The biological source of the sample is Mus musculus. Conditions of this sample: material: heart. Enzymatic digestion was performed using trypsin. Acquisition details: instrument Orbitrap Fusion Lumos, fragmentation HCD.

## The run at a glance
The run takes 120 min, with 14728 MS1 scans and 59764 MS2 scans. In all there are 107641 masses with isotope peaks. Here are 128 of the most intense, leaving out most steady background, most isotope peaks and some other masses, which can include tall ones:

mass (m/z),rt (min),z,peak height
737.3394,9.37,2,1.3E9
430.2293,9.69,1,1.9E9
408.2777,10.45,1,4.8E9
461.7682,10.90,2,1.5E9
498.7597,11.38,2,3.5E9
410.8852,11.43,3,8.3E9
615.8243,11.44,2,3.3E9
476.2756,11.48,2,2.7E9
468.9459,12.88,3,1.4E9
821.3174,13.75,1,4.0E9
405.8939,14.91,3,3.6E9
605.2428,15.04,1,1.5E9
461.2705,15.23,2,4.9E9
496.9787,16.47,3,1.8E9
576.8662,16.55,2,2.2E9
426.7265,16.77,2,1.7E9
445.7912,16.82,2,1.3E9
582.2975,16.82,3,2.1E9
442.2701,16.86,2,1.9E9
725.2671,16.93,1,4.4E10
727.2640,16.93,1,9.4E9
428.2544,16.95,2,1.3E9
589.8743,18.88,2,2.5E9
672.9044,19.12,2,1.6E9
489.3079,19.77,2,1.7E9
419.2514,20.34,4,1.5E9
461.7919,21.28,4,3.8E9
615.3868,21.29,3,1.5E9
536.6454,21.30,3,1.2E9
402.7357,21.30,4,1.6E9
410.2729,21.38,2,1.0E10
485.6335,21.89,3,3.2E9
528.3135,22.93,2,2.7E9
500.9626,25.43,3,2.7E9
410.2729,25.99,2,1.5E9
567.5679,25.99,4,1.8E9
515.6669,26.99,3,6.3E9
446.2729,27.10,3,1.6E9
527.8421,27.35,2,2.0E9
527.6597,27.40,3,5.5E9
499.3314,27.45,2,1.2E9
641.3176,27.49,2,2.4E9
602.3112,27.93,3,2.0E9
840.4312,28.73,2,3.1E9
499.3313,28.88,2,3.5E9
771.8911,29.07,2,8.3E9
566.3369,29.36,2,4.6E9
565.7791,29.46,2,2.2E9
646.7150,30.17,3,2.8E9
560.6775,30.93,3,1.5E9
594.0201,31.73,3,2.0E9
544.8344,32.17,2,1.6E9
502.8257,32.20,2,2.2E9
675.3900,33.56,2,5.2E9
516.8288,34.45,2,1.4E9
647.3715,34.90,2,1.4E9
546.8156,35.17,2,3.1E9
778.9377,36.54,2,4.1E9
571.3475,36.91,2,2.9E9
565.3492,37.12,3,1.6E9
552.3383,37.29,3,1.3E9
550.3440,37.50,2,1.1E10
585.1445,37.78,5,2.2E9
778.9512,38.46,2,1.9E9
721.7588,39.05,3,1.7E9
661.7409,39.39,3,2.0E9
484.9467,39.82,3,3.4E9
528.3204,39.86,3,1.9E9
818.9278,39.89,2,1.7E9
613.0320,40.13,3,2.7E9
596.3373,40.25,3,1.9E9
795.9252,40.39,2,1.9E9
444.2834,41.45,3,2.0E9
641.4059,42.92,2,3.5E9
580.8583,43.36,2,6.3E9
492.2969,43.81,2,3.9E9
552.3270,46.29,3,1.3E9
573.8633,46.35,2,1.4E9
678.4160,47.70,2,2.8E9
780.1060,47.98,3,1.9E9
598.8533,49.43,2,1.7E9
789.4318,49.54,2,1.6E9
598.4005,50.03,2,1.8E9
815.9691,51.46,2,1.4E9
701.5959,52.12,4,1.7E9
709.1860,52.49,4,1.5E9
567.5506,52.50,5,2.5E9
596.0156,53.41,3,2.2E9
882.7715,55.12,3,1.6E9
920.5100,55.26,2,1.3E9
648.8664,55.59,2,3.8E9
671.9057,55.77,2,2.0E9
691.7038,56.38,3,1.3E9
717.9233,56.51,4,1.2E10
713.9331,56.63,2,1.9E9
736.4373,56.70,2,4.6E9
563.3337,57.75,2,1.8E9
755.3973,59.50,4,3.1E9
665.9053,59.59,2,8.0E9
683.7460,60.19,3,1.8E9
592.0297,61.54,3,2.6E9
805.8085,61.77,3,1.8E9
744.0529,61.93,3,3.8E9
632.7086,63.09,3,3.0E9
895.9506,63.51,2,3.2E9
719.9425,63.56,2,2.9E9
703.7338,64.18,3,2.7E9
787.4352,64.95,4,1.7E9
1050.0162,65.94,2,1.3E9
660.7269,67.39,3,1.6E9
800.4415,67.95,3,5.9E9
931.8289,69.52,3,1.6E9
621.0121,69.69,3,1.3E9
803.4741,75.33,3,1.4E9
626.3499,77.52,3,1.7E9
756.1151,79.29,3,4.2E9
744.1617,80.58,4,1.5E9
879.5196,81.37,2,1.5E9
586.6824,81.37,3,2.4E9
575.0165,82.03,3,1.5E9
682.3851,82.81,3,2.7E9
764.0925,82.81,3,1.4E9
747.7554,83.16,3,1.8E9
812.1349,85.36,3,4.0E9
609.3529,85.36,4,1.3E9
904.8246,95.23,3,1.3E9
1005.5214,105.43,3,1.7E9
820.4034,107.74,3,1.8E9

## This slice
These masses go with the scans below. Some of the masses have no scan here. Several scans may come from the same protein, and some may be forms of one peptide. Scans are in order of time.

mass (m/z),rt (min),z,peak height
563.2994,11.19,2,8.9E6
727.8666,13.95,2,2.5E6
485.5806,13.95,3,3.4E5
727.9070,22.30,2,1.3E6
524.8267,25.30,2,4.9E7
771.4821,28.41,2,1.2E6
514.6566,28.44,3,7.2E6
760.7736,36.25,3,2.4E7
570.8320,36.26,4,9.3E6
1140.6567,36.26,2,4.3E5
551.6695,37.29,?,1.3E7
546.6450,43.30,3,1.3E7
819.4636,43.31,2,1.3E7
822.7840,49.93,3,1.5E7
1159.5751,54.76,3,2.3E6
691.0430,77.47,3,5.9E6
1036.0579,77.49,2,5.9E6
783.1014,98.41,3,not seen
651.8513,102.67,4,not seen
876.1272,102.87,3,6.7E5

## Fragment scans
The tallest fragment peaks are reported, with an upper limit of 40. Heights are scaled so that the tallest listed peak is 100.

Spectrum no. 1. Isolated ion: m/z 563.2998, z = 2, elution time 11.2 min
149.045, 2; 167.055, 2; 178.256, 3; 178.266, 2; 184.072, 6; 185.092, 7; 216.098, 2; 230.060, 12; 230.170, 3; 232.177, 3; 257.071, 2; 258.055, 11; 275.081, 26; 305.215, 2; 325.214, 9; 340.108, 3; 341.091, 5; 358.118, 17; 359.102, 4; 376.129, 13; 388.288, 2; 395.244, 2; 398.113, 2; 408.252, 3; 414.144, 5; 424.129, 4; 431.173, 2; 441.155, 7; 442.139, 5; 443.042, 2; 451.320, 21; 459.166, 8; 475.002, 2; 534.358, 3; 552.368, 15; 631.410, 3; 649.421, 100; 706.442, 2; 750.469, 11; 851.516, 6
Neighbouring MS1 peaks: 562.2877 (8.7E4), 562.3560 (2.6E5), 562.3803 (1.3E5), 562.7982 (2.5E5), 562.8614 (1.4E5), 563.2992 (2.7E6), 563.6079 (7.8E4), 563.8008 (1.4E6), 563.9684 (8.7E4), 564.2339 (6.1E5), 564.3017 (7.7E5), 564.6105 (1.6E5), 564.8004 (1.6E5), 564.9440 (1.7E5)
Sequences that fit:
  C[+57.0215]NTTPTK[+304.2071]	99%
Source protein: Titin (Ttn, A2ASS6)
Peak annotations:
216.098 → NT internal
257.071 → b2-H2O
258.055 → b2-NH3
275.081 → b2
305.215 → whole tag
358.118 → b3-H2O
359.102 → b3-NH3
376.129 → b3
451.320 → y1
459.166 → b4-H2O
534.358 → y2-H2O
552.368 → y2
631.410 → y3-H2O
649.421 → y3
750.469 → y4
851.516 → y5

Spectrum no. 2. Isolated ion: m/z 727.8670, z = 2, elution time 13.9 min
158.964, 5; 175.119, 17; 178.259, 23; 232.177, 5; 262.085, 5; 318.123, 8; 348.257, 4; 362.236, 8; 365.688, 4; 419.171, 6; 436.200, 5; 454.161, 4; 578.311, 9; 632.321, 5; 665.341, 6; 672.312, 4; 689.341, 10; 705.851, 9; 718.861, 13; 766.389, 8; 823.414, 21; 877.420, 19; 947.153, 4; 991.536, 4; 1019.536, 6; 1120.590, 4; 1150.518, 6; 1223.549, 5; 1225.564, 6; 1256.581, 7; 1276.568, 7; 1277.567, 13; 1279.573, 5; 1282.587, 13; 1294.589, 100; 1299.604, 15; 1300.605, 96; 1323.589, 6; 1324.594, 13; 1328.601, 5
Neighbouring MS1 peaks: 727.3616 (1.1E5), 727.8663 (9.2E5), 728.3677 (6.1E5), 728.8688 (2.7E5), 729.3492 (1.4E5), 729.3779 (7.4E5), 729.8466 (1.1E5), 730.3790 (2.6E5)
Sequences that fit:
  [+304.2071]-GSESTGPVTC[+57.0215]R	99%
Source protein: Titin (Ttn, A2ASS6)
Peak annotations:
175.119 → y1
318.123 → y2-NH3
362.236 → b1
419.171 → y3-NH3
436.200 → y3
578.311 → b3
632.321 → y5
665.341 → b4
672.312 → y6-NH3
689.341 → y6
718.861 → p-H2O++
766.389 → b5
823.414 → b6
877.420 → y8
991.536 → a8
1019.536 → b8
1120.590 → b9

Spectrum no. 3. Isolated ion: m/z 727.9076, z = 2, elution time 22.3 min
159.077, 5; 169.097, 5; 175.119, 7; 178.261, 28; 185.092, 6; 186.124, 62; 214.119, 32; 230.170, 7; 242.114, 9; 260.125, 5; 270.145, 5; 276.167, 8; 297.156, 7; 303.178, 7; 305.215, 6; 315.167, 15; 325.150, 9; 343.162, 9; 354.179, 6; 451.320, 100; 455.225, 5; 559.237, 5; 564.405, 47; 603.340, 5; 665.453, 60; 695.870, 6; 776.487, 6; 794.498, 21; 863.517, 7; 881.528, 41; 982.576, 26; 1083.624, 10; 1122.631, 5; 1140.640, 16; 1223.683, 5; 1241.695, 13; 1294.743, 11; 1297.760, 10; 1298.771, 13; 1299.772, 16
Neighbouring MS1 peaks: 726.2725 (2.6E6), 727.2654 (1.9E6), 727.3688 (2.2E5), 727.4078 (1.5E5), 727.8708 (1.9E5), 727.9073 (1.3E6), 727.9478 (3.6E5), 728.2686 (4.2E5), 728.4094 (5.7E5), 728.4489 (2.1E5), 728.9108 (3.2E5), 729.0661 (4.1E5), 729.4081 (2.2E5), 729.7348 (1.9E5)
Sequences that fit:
  NVTGTTSETIK[+304.2071]	99%
Source protein: Titin (Ttn, A2ASS6)
Peak annotations:
159.077 → TG internal
186.124 → a2
214.119 → b2
242.114 → TGT-H2O internal
260.125 → TGT internal
297.156 → b3-H2O
305.215 → whole tag
315.167 → b3
354.179 → b4-H2O
451.320 → y1
455.225 → b5-H2O
564.405 → y2
665.453 → y3
776.487 → y4-H2O
794.498 → y4
863.517 → y5-H2O
881.528 → y5
982.576 → y6
1083.624 → y7
1122.631 → y8-H2O
1140.640 → y8
1223.683 → y9-H2O
1241.695 → y9

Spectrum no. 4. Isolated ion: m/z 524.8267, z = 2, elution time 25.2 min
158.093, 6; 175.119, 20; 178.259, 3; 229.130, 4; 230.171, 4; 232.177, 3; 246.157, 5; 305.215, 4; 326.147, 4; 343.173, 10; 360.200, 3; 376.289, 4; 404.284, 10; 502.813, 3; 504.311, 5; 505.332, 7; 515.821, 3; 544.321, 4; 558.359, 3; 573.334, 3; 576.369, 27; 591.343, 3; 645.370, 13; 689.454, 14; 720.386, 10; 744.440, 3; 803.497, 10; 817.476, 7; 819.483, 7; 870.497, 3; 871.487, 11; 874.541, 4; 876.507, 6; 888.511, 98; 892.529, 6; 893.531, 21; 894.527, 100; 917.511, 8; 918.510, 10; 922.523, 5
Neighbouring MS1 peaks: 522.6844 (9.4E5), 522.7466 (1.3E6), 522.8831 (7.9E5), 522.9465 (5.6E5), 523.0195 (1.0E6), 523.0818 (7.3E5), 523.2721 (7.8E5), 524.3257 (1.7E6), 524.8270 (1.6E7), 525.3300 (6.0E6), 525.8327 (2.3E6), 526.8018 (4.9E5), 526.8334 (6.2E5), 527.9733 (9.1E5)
Sequences that fit:
  [+304.2071]-VTAINAR	99%
Source protein: Titin (Ttn, A2ASS6)
Peak annotations:
158.093 → y1-NH3
175.119 → y1
229.130 → y2-NH3
246.157 → y2
305.215 → whole tag
343.173 → y3-NH3
360.200 → y3
376.289 → a1
404.284 → b1
505.332 → b2
515.821 → p-H2O++
544.321 → y5
558.359 → b3-H2O
576.369 → b3
645.370 → y6
689.454 → b4
803.497 → b5
874.541 → b6

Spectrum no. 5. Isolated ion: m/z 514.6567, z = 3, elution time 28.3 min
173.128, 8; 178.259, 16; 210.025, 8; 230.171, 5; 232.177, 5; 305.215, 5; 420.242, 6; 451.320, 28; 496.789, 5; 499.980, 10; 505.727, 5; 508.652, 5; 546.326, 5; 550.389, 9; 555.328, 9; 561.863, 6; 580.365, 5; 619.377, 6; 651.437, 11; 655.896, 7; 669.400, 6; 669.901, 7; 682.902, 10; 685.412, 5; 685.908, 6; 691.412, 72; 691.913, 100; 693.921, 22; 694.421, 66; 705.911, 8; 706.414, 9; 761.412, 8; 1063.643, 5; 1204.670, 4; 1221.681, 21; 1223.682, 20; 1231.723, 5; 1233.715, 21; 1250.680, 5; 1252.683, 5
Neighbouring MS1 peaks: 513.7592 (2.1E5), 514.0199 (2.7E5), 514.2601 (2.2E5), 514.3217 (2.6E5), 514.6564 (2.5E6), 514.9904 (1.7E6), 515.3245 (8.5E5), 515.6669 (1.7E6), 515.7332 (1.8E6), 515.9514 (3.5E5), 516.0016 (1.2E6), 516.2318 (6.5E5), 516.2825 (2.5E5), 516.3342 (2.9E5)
Sequences that fit:
  [+304.2071]-DRTTLTVK[+304.2071]	90%
Source protein: Titin (Ttn, A2ASS6)
Peak annotations:
305.215 → whole tag
420.242 → b1
451.320 → y1
496.789 → b6++
508.652 → p-H2O+++
546.326 → b7++
550.389 → y2
561.863 → y7++
651.437 → y3
761.412 → b4-NH3

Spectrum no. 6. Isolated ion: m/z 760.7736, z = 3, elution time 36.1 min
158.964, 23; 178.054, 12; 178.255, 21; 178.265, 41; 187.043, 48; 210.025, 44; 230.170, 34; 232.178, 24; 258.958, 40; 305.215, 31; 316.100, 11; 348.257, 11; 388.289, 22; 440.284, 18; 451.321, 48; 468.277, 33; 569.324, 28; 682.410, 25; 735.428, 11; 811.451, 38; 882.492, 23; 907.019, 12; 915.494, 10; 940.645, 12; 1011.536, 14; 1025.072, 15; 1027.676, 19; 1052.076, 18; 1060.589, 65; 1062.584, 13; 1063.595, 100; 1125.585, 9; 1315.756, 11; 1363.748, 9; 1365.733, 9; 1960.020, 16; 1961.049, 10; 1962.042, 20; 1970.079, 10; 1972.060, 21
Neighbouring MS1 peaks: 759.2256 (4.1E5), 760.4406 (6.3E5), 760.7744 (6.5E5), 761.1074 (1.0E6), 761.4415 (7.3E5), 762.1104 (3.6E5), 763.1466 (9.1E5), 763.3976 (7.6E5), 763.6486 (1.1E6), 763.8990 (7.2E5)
Sequences that fit:
  [+304.2071]-YTIEAENQSGK[+304.2071]K[+304.2071]	99%
Source protein: Titin (Ttn, A2ASS6)
Peak annotations:
305.215 → whole tag
440.284 → a1
451.321 → y1
468.277 → b1
569.324 → b2
682.410 → b3
735.428 → y8++
811.451 → b4
882.492 → b5
907.019 → y11++
915.494 → b11++
940.645 → y3
1011.536 → b6
1027.676 → y4
1125.585 → b7

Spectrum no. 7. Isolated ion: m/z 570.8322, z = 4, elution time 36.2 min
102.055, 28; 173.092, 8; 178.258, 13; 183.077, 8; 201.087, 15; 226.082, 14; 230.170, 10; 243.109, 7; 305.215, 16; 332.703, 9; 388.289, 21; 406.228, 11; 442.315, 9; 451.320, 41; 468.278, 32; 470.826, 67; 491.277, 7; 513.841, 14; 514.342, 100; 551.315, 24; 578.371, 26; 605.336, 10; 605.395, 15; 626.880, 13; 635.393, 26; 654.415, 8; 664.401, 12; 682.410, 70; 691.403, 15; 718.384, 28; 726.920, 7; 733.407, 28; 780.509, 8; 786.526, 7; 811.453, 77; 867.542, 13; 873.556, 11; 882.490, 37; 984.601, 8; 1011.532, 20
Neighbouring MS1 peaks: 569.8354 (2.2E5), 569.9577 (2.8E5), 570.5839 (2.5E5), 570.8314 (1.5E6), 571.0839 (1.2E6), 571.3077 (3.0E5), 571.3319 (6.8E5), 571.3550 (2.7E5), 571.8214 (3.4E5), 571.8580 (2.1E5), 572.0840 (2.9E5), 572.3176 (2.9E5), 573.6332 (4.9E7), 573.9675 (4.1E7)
Same neutral mass as scan 6, at another charge and at about the same time. Recurring here: scan 6's b1, b3, b4, b5, b6 and y1.
Sequences that fit:
  [+304.2071]-YTIEAENQSGK[+304.2071]K[+304.2071]	99%
Source protein: Titin (Ttn, A2ASS6)
Peak annotations:
102.055 → Imm-E
173.092 → EA-CO internal
183.077 → EA-H2O internal
201.087 → EA internal
243.109 → NQ internal
305.215 → whole tag
442.315 → y2++
451.320 → y1
468.278 → b1
470.826 → y3++
514.342 → y4++
551.315 → b2-H2O
578.371 → y5++
626.880 → y6-NH3++
635.393 → y6++
654.415 → a3
664.401 → b3-H2O
682.410 → b3
691.403 → y7-NH3++
726.920 → y8-NH3++
811.453 → b4
882.490 → b5
1011.532 → b6

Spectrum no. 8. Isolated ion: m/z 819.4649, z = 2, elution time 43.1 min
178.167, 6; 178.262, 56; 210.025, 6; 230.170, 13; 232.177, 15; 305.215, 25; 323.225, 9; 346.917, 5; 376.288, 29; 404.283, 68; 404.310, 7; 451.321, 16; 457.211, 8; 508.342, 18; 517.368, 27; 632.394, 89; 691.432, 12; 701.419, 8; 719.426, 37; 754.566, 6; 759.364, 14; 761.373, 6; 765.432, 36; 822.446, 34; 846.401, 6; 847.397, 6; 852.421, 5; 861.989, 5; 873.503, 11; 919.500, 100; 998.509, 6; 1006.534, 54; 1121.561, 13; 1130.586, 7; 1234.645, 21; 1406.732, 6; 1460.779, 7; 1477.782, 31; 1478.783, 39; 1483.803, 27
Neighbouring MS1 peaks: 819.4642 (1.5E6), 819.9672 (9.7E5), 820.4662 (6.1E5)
Sequences that fit:
  [+304.2071]-VLDSPGPC[+57.0215]GK[+304.2071]	99%
Source protein: Titin (Ttn, A2ASS6)
Peak annotations:
305.215 → whole tag
376.288 → a1
404.283 → b1
451.321 → y1
508.342 → y2
517.368 → b2
632.394 → b3
691.432 → a4
701.419 → b4-H2O
719.426 → b4
765.432 → y4
822.446 → y5
873.503 → b6
919.500 → y6
1006.534 → y7
1121.561 → y8
1130.586 → b8
1234.645 → y9

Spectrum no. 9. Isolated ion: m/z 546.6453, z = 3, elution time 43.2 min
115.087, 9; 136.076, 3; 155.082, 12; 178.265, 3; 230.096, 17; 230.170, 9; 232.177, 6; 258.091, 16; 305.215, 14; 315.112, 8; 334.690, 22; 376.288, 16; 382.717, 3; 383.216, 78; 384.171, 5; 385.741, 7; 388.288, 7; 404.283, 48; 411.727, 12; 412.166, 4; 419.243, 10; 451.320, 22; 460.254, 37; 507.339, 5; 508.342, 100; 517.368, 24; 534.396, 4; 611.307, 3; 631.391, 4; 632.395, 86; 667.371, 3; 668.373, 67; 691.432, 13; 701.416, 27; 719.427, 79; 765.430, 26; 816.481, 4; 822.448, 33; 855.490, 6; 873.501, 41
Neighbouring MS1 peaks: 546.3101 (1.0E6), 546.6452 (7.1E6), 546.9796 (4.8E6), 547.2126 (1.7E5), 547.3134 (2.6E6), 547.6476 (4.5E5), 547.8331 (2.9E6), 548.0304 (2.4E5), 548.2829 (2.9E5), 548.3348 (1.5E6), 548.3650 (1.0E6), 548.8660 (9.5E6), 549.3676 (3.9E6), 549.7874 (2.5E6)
The same neutral mass as scan 8, at another charge and at about the same time. The peaks in common include that scan's b2, b3, b4, b6, y1, y2, y4 and y5.
Sequences that fit:
  [+304.2071]-VLDSPGPC[+57.0215]GK[+304.2071]	99%
Source protein: Titin (Ttn, A2ASS6)
Peak annotations:
155.082 → PG internal
230.096 → PC[+57.0215]-CO internal
258.091 → PC[+57.0215] internal
305.215 → whole tag
315.112 → GPC[+57.0215] internal
334.690 → y3++
376.288 → a1
383.216 → y4++
404.283 → b1
411.727 → y5++
412.166 → PGPC[+57.0215] internal
451.320 → y1
460.254 → y6++
508.342 → y2
517.368 → b2
632.395 → b3
668.373 → y3
691.432 → a4
701.416 → b4-H2O
719.427 → b4
765.430 → y4
816.481 → b5
822.448 → y5
855.490 → b6-H2O
873.501 → b6

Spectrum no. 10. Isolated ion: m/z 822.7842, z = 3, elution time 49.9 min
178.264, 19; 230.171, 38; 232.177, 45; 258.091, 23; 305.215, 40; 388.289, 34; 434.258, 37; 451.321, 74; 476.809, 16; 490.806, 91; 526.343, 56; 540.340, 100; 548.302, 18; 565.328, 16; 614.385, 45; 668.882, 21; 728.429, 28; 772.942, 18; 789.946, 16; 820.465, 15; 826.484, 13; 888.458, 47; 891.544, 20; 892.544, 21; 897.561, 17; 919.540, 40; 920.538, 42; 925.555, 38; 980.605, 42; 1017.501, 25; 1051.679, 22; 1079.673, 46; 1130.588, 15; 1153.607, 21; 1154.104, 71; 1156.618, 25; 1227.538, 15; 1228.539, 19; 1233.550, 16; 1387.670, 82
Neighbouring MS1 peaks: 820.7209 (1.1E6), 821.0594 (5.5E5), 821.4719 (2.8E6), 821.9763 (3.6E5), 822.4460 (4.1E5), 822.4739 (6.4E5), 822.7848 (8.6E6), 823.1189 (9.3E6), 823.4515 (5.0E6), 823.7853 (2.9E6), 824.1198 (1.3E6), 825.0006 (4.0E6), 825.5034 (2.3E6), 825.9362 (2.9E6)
Sequences that fit:
  [+304.2071]-ENK[+304.2071]VPC[+57.0215]LEC[+57.0215]NYK[+304.2071]	99%
Source protein: Titin (Ttn, A2ASS6)
Peak annotations:
258.091 → PC[+57.0215] internal
305.215 → whole tag
434.258 → b1
451.321 → y1
490.806 → b3++
540.340 → b4++
548.302 → b2
614.385 → y2
668.882 → b6++
728.429 → y3
789.946 → b8++
888.458 → y4
980.605 → b3
1017.501 → y5
1051.679 → a4
1079.673 → b4
1130.588 → y6
1387.670 → y8

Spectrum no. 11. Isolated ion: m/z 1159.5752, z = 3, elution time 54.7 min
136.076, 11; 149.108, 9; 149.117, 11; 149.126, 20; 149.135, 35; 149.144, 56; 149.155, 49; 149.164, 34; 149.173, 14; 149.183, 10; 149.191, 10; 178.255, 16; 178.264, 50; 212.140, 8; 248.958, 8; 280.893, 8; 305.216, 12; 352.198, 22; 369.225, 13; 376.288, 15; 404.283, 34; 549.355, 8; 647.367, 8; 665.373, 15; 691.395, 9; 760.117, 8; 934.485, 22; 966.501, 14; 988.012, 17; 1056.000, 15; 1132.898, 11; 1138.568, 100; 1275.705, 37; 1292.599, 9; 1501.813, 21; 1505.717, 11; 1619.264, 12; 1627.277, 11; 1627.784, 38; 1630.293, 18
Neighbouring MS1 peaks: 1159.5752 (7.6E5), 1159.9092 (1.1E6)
Sequences that fit:
  [+304.2071]-VSAENEYGVGEPYEM[+15.9949]PEPIVATEQPAPPR	90%
Source protein: Titin (Ttn, A2ASS6)
Peak annotations:
136.076 → Imm-Y
305.216 → whole tag
352.198 → y3-NH3
369.225 → y3
376.288 → a1
404.283 → b1
665.373 → y6
691.395 → b4
934.485 → b6
966.501 → y9
1275.705 → y12
1501.813 → y14

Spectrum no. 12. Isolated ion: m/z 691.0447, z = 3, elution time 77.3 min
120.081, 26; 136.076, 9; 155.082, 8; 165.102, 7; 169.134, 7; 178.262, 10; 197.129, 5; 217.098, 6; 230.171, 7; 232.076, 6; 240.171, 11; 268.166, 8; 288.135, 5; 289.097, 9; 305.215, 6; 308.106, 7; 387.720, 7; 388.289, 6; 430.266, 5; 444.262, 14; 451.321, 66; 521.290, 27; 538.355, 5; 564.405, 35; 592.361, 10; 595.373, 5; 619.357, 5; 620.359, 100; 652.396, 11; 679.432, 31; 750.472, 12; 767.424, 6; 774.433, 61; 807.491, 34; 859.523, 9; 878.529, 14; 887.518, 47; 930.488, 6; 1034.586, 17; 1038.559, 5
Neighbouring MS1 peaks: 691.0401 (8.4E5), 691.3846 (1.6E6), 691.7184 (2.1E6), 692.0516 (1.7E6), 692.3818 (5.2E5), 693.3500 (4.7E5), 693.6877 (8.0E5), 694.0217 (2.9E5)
Sequences that fit:
  STVSLIWSAPVYDGGSK[+304.2071]	85%
Source protein: Titin (Ttn, A2ASS6)
Peak annotations:
136.076 → Imm-Y
305.215 → whole tag
451.321 → y1
538.355 → y2
595.373 → y3
652.396 → y4
767.424 → y5
930.488 → y6

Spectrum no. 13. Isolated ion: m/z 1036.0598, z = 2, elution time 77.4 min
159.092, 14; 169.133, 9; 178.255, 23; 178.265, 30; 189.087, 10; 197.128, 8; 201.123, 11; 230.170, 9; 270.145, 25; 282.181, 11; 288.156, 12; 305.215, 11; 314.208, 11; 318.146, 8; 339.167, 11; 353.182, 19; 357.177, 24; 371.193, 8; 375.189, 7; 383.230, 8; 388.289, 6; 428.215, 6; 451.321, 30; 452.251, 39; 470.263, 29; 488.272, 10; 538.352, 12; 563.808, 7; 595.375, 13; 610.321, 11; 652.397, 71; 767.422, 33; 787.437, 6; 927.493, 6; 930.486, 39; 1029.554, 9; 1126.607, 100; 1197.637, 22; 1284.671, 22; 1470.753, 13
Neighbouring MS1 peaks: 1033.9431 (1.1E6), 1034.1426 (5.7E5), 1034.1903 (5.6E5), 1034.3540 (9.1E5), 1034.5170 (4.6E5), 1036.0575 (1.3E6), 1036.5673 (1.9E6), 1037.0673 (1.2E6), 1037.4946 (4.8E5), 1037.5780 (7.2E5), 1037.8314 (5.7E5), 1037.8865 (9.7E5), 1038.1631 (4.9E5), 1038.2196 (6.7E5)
The same neutral mass as scan 12, in a different charge state and at about the same time. Recurring here: that scan's y1, y2, y3, y4, y5 and y6.
Sequences that fit:
  STVSLIWSAPVYDGGSK[+304.2071]	99%
Source protein: Titin (Ttn, A2ASS6)
Peak annotations:
159.092 → Imm-W
169.133 → PV-CO internal
189.087 → b2
197.128 → PV internal
201.123 → TV internal
270.145 → b3-H2O
288.156 → b3
305.215 → whole tag
314.208 → SLI internal
357.177 → b4-H2O
375.189 → b4
451.321 → y1
470.263 → b5-H2O
488.272 → b5
538.352 → y2
563.808 → y8++
595.375 → y3
652.397 → y4
767.422 → y5
787.437 → b7
927.493 → b9-H2O
930.486 → y6
1029.554 → y7
1126.607 → y8
1197.637 → y9
1284.671 → y10
1470.753 → y11

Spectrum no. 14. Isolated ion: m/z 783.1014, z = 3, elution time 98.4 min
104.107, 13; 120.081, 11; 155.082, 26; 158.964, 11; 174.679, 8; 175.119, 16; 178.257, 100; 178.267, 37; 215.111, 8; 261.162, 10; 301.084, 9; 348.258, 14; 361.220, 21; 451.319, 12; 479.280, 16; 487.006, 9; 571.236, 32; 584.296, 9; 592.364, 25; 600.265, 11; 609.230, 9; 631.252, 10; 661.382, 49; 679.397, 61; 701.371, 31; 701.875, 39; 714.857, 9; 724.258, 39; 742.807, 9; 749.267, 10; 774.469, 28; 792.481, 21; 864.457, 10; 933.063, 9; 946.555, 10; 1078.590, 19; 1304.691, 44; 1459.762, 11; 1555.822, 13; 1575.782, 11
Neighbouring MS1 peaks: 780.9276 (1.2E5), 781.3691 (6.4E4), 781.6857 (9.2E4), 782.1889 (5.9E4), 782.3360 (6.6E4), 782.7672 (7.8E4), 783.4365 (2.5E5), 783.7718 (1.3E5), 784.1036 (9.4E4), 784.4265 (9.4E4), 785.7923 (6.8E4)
Sequences that fit:
  [+304.2071]-SSISIPGPPETLQIFDVSR	99%
Source protein: Titin (Ttn, A2ASS6)
Peak annotations:
120.081 → Imm-F
155.082 → PG internal
175.119 → y1
261.162 → IF internal
361.220 → y3
479.280 → b2
592.364 → b3
661.382 → b4-H2O
679.397 → b4
701.371 → y12++
701.875 → y12++ iso1
774.469 → b5-H2O
792.481 → b5
864.457 → y7
946.555 → b7
1078.590 → y9
1304.691 → y11
1555.822 → y14

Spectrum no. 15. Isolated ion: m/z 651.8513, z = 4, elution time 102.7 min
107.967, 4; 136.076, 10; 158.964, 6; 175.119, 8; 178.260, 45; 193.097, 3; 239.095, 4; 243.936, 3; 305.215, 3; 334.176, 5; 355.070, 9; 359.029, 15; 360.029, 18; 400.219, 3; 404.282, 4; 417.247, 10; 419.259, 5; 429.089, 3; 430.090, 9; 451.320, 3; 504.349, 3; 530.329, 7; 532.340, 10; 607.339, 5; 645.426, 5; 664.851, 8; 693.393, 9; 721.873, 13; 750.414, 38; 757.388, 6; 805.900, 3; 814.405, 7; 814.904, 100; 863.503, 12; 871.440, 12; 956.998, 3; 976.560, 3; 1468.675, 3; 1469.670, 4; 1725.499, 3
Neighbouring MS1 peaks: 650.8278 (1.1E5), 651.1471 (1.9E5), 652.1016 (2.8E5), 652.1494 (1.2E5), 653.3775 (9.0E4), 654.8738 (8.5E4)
Sequences that fit:
  [+304.2071]-VSWRPPADDGGADILGYILER	99%
Source protein: Titin (Ttn, A2ASS6)
Peak annotations:
136.076 → Imm-Y
175.119 → y1
305.215 → whole tag
334.176 → LGY internal
400.219 → y3-NH3
404.282 → b1
417.247 → y3
530.329 → y4
607.339 → b8++
664.851 → b9++
693.393 → y5
721.873 → b11++
750.414 → y6
757.388 → b12++
805.900 → b13-H2O++
814.904 → b13++
863.503 → y7
871.440 → b14++

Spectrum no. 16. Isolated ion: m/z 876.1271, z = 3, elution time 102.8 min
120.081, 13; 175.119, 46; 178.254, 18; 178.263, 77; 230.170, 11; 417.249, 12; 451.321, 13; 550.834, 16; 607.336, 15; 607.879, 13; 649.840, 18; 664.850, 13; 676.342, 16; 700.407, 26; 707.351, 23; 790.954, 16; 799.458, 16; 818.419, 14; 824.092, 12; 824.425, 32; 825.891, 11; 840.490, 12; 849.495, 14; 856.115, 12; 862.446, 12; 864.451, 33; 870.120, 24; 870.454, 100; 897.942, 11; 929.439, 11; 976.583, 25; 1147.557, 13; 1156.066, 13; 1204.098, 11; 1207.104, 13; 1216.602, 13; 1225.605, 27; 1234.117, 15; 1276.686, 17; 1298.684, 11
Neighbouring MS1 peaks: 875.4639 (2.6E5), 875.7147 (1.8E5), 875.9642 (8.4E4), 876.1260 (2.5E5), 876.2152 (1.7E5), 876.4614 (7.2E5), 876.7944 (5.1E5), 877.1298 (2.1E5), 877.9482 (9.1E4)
Sequences that fit:
  [+304.2071]-VSWRPPADDGGADILGYILER plus a sodium ion in place of a proton (+21.982 Da), site not determined	40%
Source protein: Titin (Ttn, A2ASS6), if the peptide is right
Peak annotations:
175.119 → y1
417.249 → y3
607.336 → b8++
649.840 → y12++
664.850 → b9++
707.351 → y13++
825.891 → b13++
870.120 → p-H2O+++
870.454 → p-NH3+++
976.583 → y8
1298.684 → y12

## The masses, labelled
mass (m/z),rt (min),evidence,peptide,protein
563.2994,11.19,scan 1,C[+57.0215]NTTPTK[+304.2071],Ttn
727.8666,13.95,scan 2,[+304.2071]-GSESTGPVTC[+57.0215]R,Ttn
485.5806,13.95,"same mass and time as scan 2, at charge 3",[+304.2071]-GSESTGPVTC[+57.0215]R,Ttn
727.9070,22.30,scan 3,NVTGTTSETIK[+304.2071],Ttn
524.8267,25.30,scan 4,[+304.2071]-VTAINAR,Ttn
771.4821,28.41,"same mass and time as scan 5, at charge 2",[+304.2071]-DRTTLTVK[+304.2071],Ttn
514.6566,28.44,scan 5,[+304.2071]-DRTTLTVK[+304.2071],Ttn
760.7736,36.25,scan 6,[+304.2071]-YTIEAENQSGK[+304.2071]K[+304.2071],Ttn
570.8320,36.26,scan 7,[+304.2071]-YTIEAENQSGK[+304.2071]K[+304.2071],Ttn
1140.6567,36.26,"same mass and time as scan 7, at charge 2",[+304.2071]-YTIEAENQSGK[+304.2071]K[+304.2071],Ttn
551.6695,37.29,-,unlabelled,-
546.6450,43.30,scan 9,[+304.2071]-VLDSPGPC[+57.0215]GK[+304.2071],Ttn
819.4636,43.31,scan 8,[+304.2071]-VLDSPGPC[+57.0215]GK[+304.2071],Ttn
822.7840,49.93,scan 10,[+304.2071]-ENK[+304.2071]VPC[+57.0215]LEC[+57.0215]NYK[+304.2071],Ttn
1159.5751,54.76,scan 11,[+304.2071]-VSAENEYGVGEPYEM[+15.9949]PEPIVATEQPAPPR,Ttn
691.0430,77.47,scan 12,STVSLIWSAPVYDGGSK[+304.2071],Ttn
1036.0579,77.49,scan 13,STVSLIWSAPVYDGGSK[+304.2071],Ttn
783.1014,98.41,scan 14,[+304.2071]-SSISIPGPPETLQIFDVSR,Ttn
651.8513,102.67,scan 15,[+304.2071]-VSWRPPADDGGADILGYILER,Ttn
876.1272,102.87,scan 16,"[+304.2071]-VSWRPPADDGGADILGYILER, carrying a sodium ion in place of a proton (+21.982 Da) at an undetermined site (only a guess)","Ttn, if the peptide is right"

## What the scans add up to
- Scans 1, 2, 3, 4, 5, 6, 7, 8, 9, 10, 11, 12, 13, 14 and 15: 12 peptides of Titin (Ttn, A2ASS6). These scans cover residues 30311-30339, 30490-30497, 30679-30690, 30742-30758, 30817-30827, 30926-30935, 31304-31315, 31604-31614, 31716-31734, 31795-31801, 31871-31877 and 32036-32056 of its 35213 residues. Scan 16 may belong here too.